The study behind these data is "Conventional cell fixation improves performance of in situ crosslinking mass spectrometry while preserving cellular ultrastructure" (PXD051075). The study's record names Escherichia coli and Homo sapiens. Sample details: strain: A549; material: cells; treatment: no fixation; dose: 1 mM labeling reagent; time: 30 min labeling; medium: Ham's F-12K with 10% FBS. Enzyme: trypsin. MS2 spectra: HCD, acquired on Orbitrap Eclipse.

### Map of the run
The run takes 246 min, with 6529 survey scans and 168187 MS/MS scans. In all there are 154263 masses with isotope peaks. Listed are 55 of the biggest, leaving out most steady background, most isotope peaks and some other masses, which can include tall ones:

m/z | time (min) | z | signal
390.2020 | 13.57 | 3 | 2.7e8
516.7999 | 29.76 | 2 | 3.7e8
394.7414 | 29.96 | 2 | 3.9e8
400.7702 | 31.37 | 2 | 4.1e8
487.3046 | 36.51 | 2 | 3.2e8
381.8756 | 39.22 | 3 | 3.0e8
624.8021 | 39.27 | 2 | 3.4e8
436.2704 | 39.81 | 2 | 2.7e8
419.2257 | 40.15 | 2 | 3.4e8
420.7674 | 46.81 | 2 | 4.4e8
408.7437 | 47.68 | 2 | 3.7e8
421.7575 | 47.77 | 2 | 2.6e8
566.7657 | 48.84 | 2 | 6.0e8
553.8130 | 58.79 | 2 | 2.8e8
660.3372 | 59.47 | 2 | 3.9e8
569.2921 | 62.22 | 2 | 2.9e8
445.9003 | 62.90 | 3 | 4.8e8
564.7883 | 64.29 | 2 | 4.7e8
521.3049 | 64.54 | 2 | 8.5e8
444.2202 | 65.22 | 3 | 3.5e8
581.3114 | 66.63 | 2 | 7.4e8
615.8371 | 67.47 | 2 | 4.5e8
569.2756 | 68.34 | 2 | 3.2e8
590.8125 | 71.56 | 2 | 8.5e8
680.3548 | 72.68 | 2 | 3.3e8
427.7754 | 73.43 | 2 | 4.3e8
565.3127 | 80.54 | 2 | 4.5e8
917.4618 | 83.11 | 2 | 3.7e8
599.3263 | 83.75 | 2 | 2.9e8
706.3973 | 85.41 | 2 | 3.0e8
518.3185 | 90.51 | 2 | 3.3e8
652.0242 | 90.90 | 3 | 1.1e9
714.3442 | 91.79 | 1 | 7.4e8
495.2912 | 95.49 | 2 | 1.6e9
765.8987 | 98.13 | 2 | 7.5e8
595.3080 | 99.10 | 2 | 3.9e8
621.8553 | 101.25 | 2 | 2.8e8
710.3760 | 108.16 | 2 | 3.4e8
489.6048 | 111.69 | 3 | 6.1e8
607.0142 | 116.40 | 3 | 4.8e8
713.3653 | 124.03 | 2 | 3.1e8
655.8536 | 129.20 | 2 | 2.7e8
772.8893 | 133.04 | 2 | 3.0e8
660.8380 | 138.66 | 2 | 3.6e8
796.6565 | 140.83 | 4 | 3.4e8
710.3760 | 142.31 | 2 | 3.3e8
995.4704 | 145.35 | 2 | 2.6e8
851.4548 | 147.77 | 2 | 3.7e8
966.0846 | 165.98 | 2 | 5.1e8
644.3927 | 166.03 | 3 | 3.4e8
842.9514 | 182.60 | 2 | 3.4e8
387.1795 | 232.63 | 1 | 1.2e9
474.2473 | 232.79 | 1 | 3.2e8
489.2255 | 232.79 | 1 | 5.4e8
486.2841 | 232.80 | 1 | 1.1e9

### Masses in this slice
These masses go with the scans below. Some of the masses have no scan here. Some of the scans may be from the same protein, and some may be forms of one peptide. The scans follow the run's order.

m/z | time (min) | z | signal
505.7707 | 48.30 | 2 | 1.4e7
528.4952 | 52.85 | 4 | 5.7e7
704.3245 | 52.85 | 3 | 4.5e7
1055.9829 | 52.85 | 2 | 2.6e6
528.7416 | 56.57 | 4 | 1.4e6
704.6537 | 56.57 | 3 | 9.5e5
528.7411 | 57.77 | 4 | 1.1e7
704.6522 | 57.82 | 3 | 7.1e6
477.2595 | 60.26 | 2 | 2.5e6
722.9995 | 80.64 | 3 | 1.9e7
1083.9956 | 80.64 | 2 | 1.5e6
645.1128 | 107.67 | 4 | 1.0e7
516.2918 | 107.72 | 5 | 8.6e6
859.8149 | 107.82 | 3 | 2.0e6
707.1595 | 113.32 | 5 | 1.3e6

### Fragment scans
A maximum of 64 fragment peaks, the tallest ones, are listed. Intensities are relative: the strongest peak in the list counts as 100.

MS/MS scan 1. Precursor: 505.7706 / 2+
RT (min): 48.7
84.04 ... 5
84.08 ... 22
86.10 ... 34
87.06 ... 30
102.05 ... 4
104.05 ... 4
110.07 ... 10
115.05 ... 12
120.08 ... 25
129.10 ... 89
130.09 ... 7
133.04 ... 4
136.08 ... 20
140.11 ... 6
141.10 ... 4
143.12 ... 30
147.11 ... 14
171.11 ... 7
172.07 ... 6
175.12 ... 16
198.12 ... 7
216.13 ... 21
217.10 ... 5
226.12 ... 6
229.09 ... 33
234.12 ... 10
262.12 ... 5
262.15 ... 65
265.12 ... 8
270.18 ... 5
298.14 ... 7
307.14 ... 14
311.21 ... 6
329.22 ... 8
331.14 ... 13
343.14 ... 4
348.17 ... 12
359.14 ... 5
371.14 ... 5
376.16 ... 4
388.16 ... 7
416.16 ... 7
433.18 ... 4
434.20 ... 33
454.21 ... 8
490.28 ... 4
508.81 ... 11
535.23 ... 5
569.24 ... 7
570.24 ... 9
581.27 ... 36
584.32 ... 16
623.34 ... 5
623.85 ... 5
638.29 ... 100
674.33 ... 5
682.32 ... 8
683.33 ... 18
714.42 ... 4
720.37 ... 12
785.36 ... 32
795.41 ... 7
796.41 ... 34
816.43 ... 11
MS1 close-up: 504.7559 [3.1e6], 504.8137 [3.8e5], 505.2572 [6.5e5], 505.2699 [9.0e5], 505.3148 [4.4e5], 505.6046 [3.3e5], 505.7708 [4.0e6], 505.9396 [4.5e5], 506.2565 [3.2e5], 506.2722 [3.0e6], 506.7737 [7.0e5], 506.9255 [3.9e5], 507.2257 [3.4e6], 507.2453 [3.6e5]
Top candidate: SKLLDFC(+57.02)K
Assignment confidence: 99%
Identified fragments: [(84.08, "imm K-17"), (86.10, "imm L/I"), (120.08, "imm F"), (129.10, "y_1-18"), (130.09, "y_1-17"), (133.04, "imm C(cam)"), (147.11, "y_1"), (198.12, "b_2-18"), (216.13, "b_2"), (307.14, "y_2"), (311.21, "b_3-18"), (329.22, "b_3"), (454.21, "y_3"), (569.24, "y_4"), (682.32, "y_5"), (795.41, "y_6")]

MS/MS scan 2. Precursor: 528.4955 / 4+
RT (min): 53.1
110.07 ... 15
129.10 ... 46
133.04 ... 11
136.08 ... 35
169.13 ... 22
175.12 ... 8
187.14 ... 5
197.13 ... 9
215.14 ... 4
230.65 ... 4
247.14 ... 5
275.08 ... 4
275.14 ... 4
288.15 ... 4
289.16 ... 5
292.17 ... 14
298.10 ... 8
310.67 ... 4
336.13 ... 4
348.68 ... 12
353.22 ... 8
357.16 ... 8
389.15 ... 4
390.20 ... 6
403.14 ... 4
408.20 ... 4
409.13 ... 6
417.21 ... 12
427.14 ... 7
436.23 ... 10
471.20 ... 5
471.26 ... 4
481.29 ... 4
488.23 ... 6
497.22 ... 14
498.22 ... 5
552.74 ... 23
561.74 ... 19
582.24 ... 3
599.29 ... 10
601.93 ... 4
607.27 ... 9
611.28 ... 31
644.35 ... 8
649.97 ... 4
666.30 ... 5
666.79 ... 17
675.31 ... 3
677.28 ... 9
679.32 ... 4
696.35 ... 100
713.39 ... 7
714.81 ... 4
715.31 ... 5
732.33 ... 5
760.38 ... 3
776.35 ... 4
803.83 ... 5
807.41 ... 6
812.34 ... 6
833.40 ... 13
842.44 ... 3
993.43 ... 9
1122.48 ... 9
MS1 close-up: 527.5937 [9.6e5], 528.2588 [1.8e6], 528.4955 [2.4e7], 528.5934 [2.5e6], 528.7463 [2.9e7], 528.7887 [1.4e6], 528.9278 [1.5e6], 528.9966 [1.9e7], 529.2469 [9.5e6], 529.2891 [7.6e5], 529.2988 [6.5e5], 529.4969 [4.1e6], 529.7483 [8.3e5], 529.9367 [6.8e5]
Top candidate: YKPVC(+57.02)NQVEC(+57.02)HPYFNR
Assignment confidence: 99%
Identified fragments: [(110.07, "imm H"), (133.04, "imm C(cam)"), (136.08, "imm Y"), (169.13, "PV-28 internal"), (175.12, "y_1"), (197.13, "PV internal"), (275.08, "C(+57.02)N internal"), (275.14, "b_2-17"), (289.16, "y_2"), (292.17, "b_2"), (298.10, "C(+57.02)H internal"), (348.68, "y_5^2"), (357.16, "PVC(+57.02) internal"), (389.15, "VEC(+57.02) internal"), (403.14, "C(+57.02)NQ internal"), (409.13, "EC(+57.02)H-18 internal"), (417.21, "y_6^2"), (427.14, "EC(+57.02)H internal"), (436.23, "y_3"), (471.20, "PVC(+57.02)N internal"), (471.26, "b_4-17"), (497.22, "y_7^2"), (552.74, "y_8-18^2"), (561.74, "y_8^2"), (599.29, "y_4"), (607.27, "y_14^3"), (611.28, "y_9^2"), (649.97, "y_15^3"), (666.30, "y_10-18^2"), (666.79, "y_10-17^2"), (675.31, "y_10^2"), (679.32, "y_5-17"), (696.35, "y_5"), (732.33, "y_11^2"), (803.83, "y_12-17^2"), (812.34, "y_12^2"), (833.40, "y_6"), (993.43, "y_7"), (1122.48, "y_8")]
Looks chimeric with: RGPGLYYVDSEGNR (3+, m/z 528.26): b_5 481.29, b_6 644.35, y_6 677.28, y_7 776.35, b_7 807.41

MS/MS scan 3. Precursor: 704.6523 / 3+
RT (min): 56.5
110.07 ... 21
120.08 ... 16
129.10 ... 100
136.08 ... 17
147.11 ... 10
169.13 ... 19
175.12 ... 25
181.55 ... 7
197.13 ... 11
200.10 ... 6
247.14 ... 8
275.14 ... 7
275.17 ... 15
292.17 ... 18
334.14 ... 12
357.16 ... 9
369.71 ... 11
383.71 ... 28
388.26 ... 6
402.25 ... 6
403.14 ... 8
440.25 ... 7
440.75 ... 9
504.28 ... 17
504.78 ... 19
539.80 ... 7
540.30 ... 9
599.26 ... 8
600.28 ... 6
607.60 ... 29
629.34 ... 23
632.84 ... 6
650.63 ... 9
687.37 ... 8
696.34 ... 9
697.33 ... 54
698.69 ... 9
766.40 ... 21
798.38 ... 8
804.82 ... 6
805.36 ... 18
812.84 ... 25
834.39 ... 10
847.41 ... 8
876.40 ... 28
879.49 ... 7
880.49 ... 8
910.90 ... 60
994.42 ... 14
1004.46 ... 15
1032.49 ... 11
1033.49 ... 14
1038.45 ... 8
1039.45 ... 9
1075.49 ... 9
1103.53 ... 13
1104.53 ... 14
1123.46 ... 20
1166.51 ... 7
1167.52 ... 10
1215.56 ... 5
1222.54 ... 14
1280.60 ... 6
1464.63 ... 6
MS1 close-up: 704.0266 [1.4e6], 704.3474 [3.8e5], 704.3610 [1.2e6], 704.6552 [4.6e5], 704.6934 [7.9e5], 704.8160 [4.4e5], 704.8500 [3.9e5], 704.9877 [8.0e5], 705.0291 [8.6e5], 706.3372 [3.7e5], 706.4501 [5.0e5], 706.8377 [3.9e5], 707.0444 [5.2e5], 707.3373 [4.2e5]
Compared with scan 2, the neutral mass is about 0.98 Da heavier. The peaks in common include scan 2's b_2 and y_1. Moved by the same mass: scan 2's y_4 to 600.28, y_5 to 697.33, y_6 to 834.39, y_7 to 994.42, y_8 to 1123.46.
Top candidate: YKPVC(+57.02)NQVEC(+57.02)HPYFN(+0.98)R
Assignment confidence: 95%
Identified fragments: [(110.07, "imm H"), (120.08, "imm F"), (136.08, "imm Y"), (175.12, "y_1"), (275.14, "b_2-17"), (292.17, "b_2"), (357.16, "PVC(+57.02) internal"), (403.14, "C(+57.02)NQ internal"), (599.26, "PVC(+57.02)NQ internal"), (600.28, "y_4"), (607.60, "y_14^3"), (697.33, "y_5"), (812.84, "y_12^2"), (834.39, "y_6"), (910.90, "y_14^2"), (994.42, "y_7"), (1123.46, "y_8"), (1222.54, "y_9"), (1464.63, "y_11")]

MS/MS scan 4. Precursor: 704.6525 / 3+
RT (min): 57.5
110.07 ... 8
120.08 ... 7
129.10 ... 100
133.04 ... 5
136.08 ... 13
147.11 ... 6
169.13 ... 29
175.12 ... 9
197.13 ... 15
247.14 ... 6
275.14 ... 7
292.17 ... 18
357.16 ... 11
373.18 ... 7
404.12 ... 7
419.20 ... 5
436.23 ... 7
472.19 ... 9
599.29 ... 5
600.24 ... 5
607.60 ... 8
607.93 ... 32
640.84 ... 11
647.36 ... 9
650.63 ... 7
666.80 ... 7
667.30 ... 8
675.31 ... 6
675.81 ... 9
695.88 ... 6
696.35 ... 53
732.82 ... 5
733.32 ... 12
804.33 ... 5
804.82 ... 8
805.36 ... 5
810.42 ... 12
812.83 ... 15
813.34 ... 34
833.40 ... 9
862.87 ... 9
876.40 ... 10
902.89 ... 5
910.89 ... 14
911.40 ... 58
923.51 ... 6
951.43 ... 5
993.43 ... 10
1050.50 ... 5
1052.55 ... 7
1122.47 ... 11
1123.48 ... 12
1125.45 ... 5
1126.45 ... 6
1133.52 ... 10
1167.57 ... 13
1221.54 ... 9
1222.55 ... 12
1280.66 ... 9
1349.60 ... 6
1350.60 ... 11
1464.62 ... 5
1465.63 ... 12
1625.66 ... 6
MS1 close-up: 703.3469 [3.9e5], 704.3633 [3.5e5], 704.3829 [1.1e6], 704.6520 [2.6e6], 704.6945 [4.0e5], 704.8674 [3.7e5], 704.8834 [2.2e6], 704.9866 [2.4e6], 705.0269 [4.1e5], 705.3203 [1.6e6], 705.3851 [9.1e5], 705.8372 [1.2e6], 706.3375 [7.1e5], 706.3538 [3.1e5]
Same precursor as scan 3. A modification may sit on another residue here, which would move the fragments between the two sites. Shared peaks include scan 3's b_2, y_1, y_11, y_12^2, y_14^2 and y_14^3.
Top candidate: YKPVC(+57.02)N(+0.98)QVEC(+57.02)HPYFNR
Assignment confidence: 98%
Identified fragments: [(110.07, "imm H"), (120.08, "imm F"), (133.04, "imm C(cam)"), (136.08, "imm Y"), (175.12, "y_1"), (275.14, "b_2-17"), (292.17, "b_2"), (357.16, "PVC(+57.02) internal"), (404.12, "C(+57.02)N(+0.98)Q internal"), (419.20, "y_3-17"), (436.23, "y_3"), (472.19, "PVC(+57.02)N(+0.98) internal"), (599.29, "y_4"), (600.24, "PVC(+57.02)N(+0.98)Q internal"), (607.60, "y_14^3"), (666.80, "y_10-17^2"), (667.30, "y_10-17^2+i"), (675.31, "y_10^2"), (675.81, "y_10^2+i"), (696.35, "y_5"), (732.82, "y_11^2"), (804.33, "y_12-17^2"), (804.82, "y_12-17^2+i"), (812.83, "y_12^2"), (833.40, "y_6"), (910.89, "y_14^2"), (993.43, "y_7"), (1122.47, "y_8"), (1123.48, "y_8+i"), (1221.54, "y_9"), (1222.55, "y_9+i"), (1349.60, "y_10"), (1464.62, "y_11")]

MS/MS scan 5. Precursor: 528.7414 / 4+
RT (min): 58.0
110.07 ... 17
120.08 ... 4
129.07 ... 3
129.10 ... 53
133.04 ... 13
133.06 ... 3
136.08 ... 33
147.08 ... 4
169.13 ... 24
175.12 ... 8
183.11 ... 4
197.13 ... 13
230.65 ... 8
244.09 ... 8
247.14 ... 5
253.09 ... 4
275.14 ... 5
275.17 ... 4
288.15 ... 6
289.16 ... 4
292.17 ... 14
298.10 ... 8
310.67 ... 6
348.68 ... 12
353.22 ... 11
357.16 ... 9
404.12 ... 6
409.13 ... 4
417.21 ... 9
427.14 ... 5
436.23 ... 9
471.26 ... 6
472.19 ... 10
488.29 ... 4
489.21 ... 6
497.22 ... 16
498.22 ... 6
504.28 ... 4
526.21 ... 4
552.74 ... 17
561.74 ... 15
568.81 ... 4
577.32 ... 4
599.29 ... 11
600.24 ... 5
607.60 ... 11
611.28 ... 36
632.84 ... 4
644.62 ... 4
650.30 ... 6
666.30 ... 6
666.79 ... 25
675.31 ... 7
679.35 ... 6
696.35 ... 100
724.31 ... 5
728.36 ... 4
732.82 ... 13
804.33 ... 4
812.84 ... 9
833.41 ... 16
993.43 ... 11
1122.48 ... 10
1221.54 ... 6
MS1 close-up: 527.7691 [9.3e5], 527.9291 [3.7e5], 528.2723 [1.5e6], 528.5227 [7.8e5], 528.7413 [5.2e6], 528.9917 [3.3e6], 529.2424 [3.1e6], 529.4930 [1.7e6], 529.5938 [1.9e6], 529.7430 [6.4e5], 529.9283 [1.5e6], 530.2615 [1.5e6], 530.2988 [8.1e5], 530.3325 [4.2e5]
The same neutral mass as scan 4, at another charge. Shared peaks include scan 4's y_6, y_7, y_8, y_9, y_10^2, y_11^2, y_12^2 and y_14^3.
Top candidate: YKPVC(+57.02)N(+0.98)QVEC(+57.02)HPYFNR
Assignment confidence: 98%
Identified fragments: [(110.07, "imm H"), (120.08, "imm F"), (133.04, "imm C(cam)"), (136.08, "imm Y"), (169.13, "PV-28 internal"), (175.12, "y_1"), (197.13, "PV internal"), (244.09, "N(+0.98)Q internal"), (275.14, "b_2-17"), (289.16, "y_2"), (292.17, "b_2"), (298.10, "C(+57.02)H internal"), (348.68, "y_5^2"), (357.16, "PVC(+57.02) internal"), (404.12, "C(+57.02)N(+0.98)Q internal"), (409.13, "EC(+57.02)H-18 internal"), (417.21, "y_6^2"), (427.14, "EC(+57.02)H internal"), (436.23, "y_3"), (471.26, "b_4-17"), (472.19, "PVC(+57.02)N(+0.98) internal"), (488.29, "b_4"), (497.22, "y_7^2"), (526.21, "VEC(+57.02)H internal"), (552.74, "y_8-18^2"), (561.74, "y_8^2"), (599.29, "y_4"), (600.24, "PVC(+57.02)N(+0.98)Q internal"), (607.60, "y_14^3"), (611.28, "y_9^2"), (650.30, "y_15^3"), (666.30, "y_10-18^2"), (666.79, "y_10-17^2"), (675.31, "y_10^2"), (696.35, "y_5"), (724.31, "y_11-17^2"), (732.82, "y_11^2"), (804.33, "y_12-17^2"), (812.84, "y_12^2"), (833.41, "y_6"), (993.43, "y_7"), (1122.48, "y_8"), (1221.54, "y_9")]

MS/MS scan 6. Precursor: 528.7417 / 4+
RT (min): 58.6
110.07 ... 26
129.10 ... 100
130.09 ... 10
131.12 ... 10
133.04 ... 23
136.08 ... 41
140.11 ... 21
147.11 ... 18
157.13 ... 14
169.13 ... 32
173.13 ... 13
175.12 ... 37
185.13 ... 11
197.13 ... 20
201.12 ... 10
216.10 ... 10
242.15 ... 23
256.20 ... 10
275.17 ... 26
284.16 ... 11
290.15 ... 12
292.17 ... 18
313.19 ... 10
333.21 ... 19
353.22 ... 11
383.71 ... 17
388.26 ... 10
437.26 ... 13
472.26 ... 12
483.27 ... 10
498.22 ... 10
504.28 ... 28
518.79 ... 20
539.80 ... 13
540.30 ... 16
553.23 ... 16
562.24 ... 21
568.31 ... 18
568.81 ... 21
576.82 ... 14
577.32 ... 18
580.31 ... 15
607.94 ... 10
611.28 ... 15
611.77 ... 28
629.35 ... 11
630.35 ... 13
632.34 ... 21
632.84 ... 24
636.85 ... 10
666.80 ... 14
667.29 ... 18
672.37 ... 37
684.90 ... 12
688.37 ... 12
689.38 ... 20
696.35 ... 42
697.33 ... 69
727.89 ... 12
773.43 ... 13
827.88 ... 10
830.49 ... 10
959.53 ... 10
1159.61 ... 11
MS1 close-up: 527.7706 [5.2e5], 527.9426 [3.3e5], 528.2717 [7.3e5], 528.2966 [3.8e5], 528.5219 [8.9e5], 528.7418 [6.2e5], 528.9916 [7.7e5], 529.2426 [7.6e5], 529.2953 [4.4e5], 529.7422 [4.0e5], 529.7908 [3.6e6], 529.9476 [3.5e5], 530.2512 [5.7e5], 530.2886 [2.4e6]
Same neutral mass as scan 3, in a different charge state, but 2 min later. The peaks in common include scan 3's b_2, y_1 and y_5.
Top candidate: YKPVC(+57.02)NQVEC(+57.02)HPYFN(+0.98)R
Assignment confidence: 80%
Identified fragments: [(110.07, "imm H"), (133.04, "imm C(cam)"), (136.08, "imm Y"), (175.12, "y_1"), (290.15, "y_2"), (292.17, "b_2"), (553.23, "y_8-18^2"), (562.24, "y_8^2"), (611.77, "y_9^2"), (666.80, "y_10-18^2"), (667.29, "y_10-17^2"), (697.33, "y_5")]

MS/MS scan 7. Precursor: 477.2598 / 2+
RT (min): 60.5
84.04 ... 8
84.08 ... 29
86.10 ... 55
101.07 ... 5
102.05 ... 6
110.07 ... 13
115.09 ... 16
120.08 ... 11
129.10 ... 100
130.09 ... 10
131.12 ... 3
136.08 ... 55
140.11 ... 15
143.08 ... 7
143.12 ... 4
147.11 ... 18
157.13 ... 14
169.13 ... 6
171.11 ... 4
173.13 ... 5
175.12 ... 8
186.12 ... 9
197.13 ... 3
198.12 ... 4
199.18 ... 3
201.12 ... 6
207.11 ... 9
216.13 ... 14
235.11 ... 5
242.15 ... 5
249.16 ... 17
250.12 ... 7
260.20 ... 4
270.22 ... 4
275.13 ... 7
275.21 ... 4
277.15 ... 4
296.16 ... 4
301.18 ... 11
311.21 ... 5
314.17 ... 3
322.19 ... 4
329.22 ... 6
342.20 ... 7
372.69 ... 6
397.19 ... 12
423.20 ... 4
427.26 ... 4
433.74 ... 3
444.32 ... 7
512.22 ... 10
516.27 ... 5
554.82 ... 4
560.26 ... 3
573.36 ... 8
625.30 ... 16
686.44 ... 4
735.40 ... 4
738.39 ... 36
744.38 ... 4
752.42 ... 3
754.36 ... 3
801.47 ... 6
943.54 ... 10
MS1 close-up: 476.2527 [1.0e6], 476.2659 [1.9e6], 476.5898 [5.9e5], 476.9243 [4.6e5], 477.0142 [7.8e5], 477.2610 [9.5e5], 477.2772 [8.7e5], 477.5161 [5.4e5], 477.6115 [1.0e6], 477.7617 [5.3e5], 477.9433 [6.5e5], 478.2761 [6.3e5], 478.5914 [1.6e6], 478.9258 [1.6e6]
Against scan 1, the neutral mass is about 57.02 Da lighter. The peaks in common include scan 1's b_2, b_3 and y_1. Shifted by that mass: scan 1's y_2 to 250.12, y_3 to 397.19, y_4 to 512.22, y_5 to 625.30, y_6 to 738.39.
Top candidate: SKLLDFCK
Assignment confidence: 99%
Identified fragments: [(84.08, "imm K-17"), (86.10, "imm L/I"), (120.08, "imm F"), (129.10, "y_1-18"), (130.09, "y_1-17"), (147.11, "y_1"), (198.12, "b_2-18"), (216.13, "b_2"), (250.12, "y_2"), (311.21, "b_3-18"), (329.22, "b_3"), (342.20, "LLD internal"), (397.19, "y_3"), (433.74, "y_7^2"), (512.22, "y_4"), (625.30, "y_5"), (738.39, "y_6")]

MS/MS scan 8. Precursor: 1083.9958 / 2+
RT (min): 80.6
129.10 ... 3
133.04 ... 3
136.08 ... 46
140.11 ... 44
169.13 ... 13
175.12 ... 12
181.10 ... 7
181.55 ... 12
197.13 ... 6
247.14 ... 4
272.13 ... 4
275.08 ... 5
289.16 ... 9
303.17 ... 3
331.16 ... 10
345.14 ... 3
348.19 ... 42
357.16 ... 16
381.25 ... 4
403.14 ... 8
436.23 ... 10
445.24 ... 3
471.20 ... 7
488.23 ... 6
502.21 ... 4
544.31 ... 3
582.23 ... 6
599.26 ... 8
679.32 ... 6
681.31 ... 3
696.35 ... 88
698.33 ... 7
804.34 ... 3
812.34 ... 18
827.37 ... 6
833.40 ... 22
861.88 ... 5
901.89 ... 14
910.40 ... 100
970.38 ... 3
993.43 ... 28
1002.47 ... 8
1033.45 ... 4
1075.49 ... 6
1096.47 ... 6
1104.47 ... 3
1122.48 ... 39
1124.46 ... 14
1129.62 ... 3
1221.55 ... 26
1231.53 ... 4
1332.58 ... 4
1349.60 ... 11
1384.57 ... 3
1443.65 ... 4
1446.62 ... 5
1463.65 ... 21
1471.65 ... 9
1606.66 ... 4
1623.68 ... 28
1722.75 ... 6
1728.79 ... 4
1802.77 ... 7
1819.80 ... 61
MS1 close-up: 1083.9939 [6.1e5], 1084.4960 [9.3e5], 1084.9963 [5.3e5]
Relative to scan 2, the neutral mass is about 56.02 Da heavier. Shared peaks include scan 2's y_1, y_2, y_3, y_5, y_6, y_7, y_8 and y_12^2. Shifted by that mass: that scan's b_2 to 348.19.
Top candidate: YK(+56.03)PVC(+57.02)NQVEC(+57.02)HPYFNR
Assignment confidence: 90%
Identified fragments: [(133.04, "imm C(cam)"), (136.08, "imm Y"), (169.13, "PV-28 internal"), (175.12, "y_1"), (197.13, "PV internal"), (272.13, "y_2-17"), (275.08, "C(+57.02)N internal"), (289.16, "y_2"), (331.16, "b_2-17"), (348.19, "b_2"), (357.16, "PVC(+57.02) internal"), (381.25, "K(+56.03)PV internal"), (403.14, "C(+57.02)NQ internal"), (436.23, "y_3"), (445.24, "b_3"), (471.20, "PVC(+57.02)N internal"), (502.21, "VC(+57.02)NQ internal"), (544.31, "b_4"), (599.26, "PVC(+57.02)NQ internal"), (679.32, "y_5-17"), (696.35, "y_5"), (698.33, "PVC(+57.02)NQV internal"), (812.34, "y_12^2"), (833.40, "y_6"), (861.88, "y_13^2"), (901.89, "y_14-17^2"), (910.40, "y_14^2"), (993.43, "y_7"), (1002.47, "y_15^2"), (1075.49, "precursor-17^2"), (1104.47, "y_8-18"), (1122.48, "y_8"), (1221.55, "y_9"), (1332.58, "y_10-17"), (1349.60, "y_10"), (1443.65, "a_11"), (1446.62, "y_11-17"), (1463.65, "y_11"), (1471.65, "b_11"), (1606.66, "y_12-17"), (1623.68, "y_12"), (1722.75, "y_13"), (1802.77, "y_14-17"), (1819.80, "y_14")]

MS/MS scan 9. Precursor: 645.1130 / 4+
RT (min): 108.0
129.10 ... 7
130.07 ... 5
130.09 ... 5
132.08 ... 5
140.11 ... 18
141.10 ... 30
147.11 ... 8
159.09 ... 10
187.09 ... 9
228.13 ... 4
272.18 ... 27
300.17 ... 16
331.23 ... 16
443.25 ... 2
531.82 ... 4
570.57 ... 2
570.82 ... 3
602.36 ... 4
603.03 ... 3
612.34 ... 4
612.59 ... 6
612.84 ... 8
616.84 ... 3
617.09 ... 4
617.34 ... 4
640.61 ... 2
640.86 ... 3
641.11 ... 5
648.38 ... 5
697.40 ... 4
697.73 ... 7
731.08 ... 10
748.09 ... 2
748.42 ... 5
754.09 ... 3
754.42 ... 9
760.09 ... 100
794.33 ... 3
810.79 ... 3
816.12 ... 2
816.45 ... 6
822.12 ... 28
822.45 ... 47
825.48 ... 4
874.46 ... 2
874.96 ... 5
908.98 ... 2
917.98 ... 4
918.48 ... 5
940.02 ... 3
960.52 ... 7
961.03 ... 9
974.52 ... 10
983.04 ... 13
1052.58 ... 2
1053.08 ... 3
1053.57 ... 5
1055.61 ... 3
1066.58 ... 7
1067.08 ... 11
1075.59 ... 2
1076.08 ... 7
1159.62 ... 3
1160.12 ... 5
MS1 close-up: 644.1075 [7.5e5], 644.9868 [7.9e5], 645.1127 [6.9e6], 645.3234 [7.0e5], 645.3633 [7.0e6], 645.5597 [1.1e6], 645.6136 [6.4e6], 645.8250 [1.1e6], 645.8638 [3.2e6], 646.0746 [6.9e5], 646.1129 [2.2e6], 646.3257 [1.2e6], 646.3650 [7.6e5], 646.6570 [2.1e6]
Top candidate: LWSTFHRPELVRPALENSLK(+56.03)K
Assignment confidence: 40%
Identified fragments: [(129.10, "y_1-18"), (130.09, "y_1-17"), (147.11, "y_1"), (159.09, "imm W"), (272.18, "a_2"), (300.17, "b_2"), (331.23, "y_2"), (616.84, "y_20^4"), (617.09, "y_20^4+i"), (617.34, "y_20^4+2i"), (640.61, "precursor-18^4"), (640.86, "precursor-17^4"), (641.11, "precursor-17^4+i"), (648.38, "y_16^3"), (697.40, "y_17^3"), (697.73, "y_17^3+i"), (731.08, "y_18^3"), (760.09, "y_19^3"), (822.12, "y_20^3"), (822.45, "y_20^3+i"), (825.48, "y_14^2"), (1055.61, "y_9")]

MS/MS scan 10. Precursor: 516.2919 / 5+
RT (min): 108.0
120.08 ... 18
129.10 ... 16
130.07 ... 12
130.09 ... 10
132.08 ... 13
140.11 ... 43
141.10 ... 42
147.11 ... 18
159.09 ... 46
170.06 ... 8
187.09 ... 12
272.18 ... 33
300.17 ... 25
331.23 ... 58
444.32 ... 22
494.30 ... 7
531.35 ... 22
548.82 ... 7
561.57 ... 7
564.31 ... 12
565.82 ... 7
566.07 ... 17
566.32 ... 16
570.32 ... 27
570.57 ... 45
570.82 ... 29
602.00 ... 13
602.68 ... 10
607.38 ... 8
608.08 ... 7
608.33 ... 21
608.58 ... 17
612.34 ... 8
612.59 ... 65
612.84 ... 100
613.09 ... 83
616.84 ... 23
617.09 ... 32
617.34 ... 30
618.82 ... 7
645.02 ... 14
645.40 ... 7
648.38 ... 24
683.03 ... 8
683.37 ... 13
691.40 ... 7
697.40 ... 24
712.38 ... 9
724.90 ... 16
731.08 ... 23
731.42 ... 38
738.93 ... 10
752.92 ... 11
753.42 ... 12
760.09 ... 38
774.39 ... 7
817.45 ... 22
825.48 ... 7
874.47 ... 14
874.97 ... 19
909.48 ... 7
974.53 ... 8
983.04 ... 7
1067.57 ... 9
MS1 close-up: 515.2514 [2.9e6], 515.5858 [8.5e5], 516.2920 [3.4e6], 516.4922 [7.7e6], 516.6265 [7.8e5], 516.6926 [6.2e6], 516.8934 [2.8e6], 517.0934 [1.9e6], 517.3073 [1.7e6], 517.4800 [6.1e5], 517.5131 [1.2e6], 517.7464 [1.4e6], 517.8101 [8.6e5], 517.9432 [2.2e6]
Top candidate: LWSTFHRPELVRPALENSLK(+56.03)K
Assignment confidence: 90%
Identified fragments: [(120.08, "imm F"), (129.10, "y_1-18"), (130.09, "y_1-17"), (147.11, "y_1"), (159.09, "imm W"), (272.18, "a_2"), (300.17, "b_2"), (331.23, "y_2"), (444.32, "y_3"), (531.35, "y_4"), (564.31, "b_14^3"), (602.00, "b_15^3"), (645.02, "b_16^3"), (645.40, "y_5"), (648.38, "y_16^3"), (683.03, "b_17^3"), (683.37, "b_17^3+i"), (697.40, "y_17^3"), (731.08, "y_18^3"), (731.42, "y_18^3+i"), (760.09, "y_19^3"), (825.48, "y_14^2"), (1067.57, "b_18^2")]

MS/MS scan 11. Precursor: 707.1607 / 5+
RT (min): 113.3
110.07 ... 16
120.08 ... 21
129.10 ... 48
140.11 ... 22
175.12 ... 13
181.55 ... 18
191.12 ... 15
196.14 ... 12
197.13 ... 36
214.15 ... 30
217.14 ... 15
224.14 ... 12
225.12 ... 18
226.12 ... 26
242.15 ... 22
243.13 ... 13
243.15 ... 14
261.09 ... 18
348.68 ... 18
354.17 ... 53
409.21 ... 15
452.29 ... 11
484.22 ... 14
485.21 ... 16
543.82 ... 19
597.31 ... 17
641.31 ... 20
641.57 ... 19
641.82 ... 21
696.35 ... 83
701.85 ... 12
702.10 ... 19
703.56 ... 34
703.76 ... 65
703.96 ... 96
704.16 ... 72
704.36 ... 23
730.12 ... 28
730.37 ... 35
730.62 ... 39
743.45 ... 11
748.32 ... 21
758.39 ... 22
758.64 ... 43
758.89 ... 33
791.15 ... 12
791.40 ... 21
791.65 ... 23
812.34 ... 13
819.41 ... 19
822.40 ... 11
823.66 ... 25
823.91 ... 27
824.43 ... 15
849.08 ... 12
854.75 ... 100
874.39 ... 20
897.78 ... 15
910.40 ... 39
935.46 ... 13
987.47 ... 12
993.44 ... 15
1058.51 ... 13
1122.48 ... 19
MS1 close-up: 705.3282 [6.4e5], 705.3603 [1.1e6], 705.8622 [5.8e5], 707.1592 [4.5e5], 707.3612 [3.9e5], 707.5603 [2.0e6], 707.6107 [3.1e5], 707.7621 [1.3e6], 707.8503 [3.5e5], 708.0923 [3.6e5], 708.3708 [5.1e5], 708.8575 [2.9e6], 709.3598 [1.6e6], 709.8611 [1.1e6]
Top candidate: QLEMILNK(+56.03)PGLKYKPVC(+57.02)NQVEC(+57.02)HPYFNR
Assignment confidence: 15%
Runners-up: QLEMILNKPGLK(+56.03)YKPVC(+57.02)NQVEC(+57.02)HPYFNR (confidence 15%); QLEMILNKPGLKYK(+56.03)PVC(+57.02)NQVEC(+57.02)HPYFNR (confidence 10%)
Identified fragments (top candidate): [(110.07, "imm H"), (120.08, "imm F"), (175.12, "y_1"), (214.15, "a_2"), (224.14, "b_2-18"), (225.12, "b_2-17"), (242.15, "b_2"), (348.68, "y_5^2"), (354.17, "b_3-17"), (452.29, "K(+56.03)PGL internal"), (484.22, "b_4-18"), (485.21, "b_4-17"), (597.31, "b_5-18"), (696.35, "y_5"), (703.56, "precursor-18^5"), (703.76, "precursor-17^5"), (703.96, "precursor-17^5+i"), (704.16, "precursor-17^5+2i"), (704.36, "precursor-17^5+3i"), (812.34, "y_12^2"), (824.43, "b_7-18"), (910.40, "y_14^2"), (935.46, "y_22^3"), (993.44, "y_7"), (1122.48, "y_8")]

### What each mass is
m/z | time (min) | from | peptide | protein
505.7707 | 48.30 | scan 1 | SKLLDFC(+57.02)K | AKR1C3 (or a close relative)
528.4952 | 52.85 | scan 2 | YKPVC(+57.02)NQVEC(+57.02)HPYFNR | AKR1C3
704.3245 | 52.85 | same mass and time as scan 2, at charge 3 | YKPVC(+57.02)NQVEC(+57.02)HPYFNR | AKR1C3
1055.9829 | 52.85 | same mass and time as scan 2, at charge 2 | YKPVC(+57.02)NQVEC(+57.02)HPYFNR | AKR1C3
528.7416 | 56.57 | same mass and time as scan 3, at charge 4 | YKPVC(+57.02)NQVEC(+57.02)HPYFN(+0.98)R | AKR1C3
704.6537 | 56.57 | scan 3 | YKPVC(+57.02)NQVEC(+57.02)HPYFN(+0.98)R | AKR1C3
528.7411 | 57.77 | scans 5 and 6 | YKPVC(+57.02)N(+0.98)QVEC(+57.02)HPYFNR | AKR1C3
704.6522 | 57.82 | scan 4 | YKPVC(+57.02)N(+0.98)QVEC(+57.02)HPYFNR | AKR1C3
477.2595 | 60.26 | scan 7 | SKLLDFCK | AKR1C3 (or a close relative)
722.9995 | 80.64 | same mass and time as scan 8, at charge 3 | YK(+56.03)PVC(+57.02)NQVEC(+57.02)HPYFNR | AKR1C3
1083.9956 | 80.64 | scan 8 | YK(+56.03)PVC(+57.02)NQVEC(+57.02)HPYFNR | AKR1C3
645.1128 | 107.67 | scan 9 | LWSTFHRPELVRPALENSLK(+56.03)K (only a guess) | AKR1C3, if the peptide is right
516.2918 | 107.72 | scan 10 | LWSTFHRPELVRPALENSLK(+56.03)K | AKR1C3
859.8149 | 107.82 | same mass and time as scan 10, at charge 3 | LWSTFHRPELVRPALENSLK(+56.03)K | AKR1C3
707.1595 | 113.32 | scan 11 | QLEMILNK(+56.03)PGLKYKPVC(+57.02)NQVEC(+57.02)HPYFNR (only a guess) | AKR1C3, if the peptide is right

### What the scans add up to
- Scans 1, 2, 3, 4, 5, 7, 8 and 10: 3 peptides of Aldo-keto reductase family 1 member C3 (AKR1C3, P42330). These scans cover residues 85-105 and 184-207 of its 323 residues. 1 of the peptides could also come from a close relative. Scans 6, 9 and 11 may belong here too.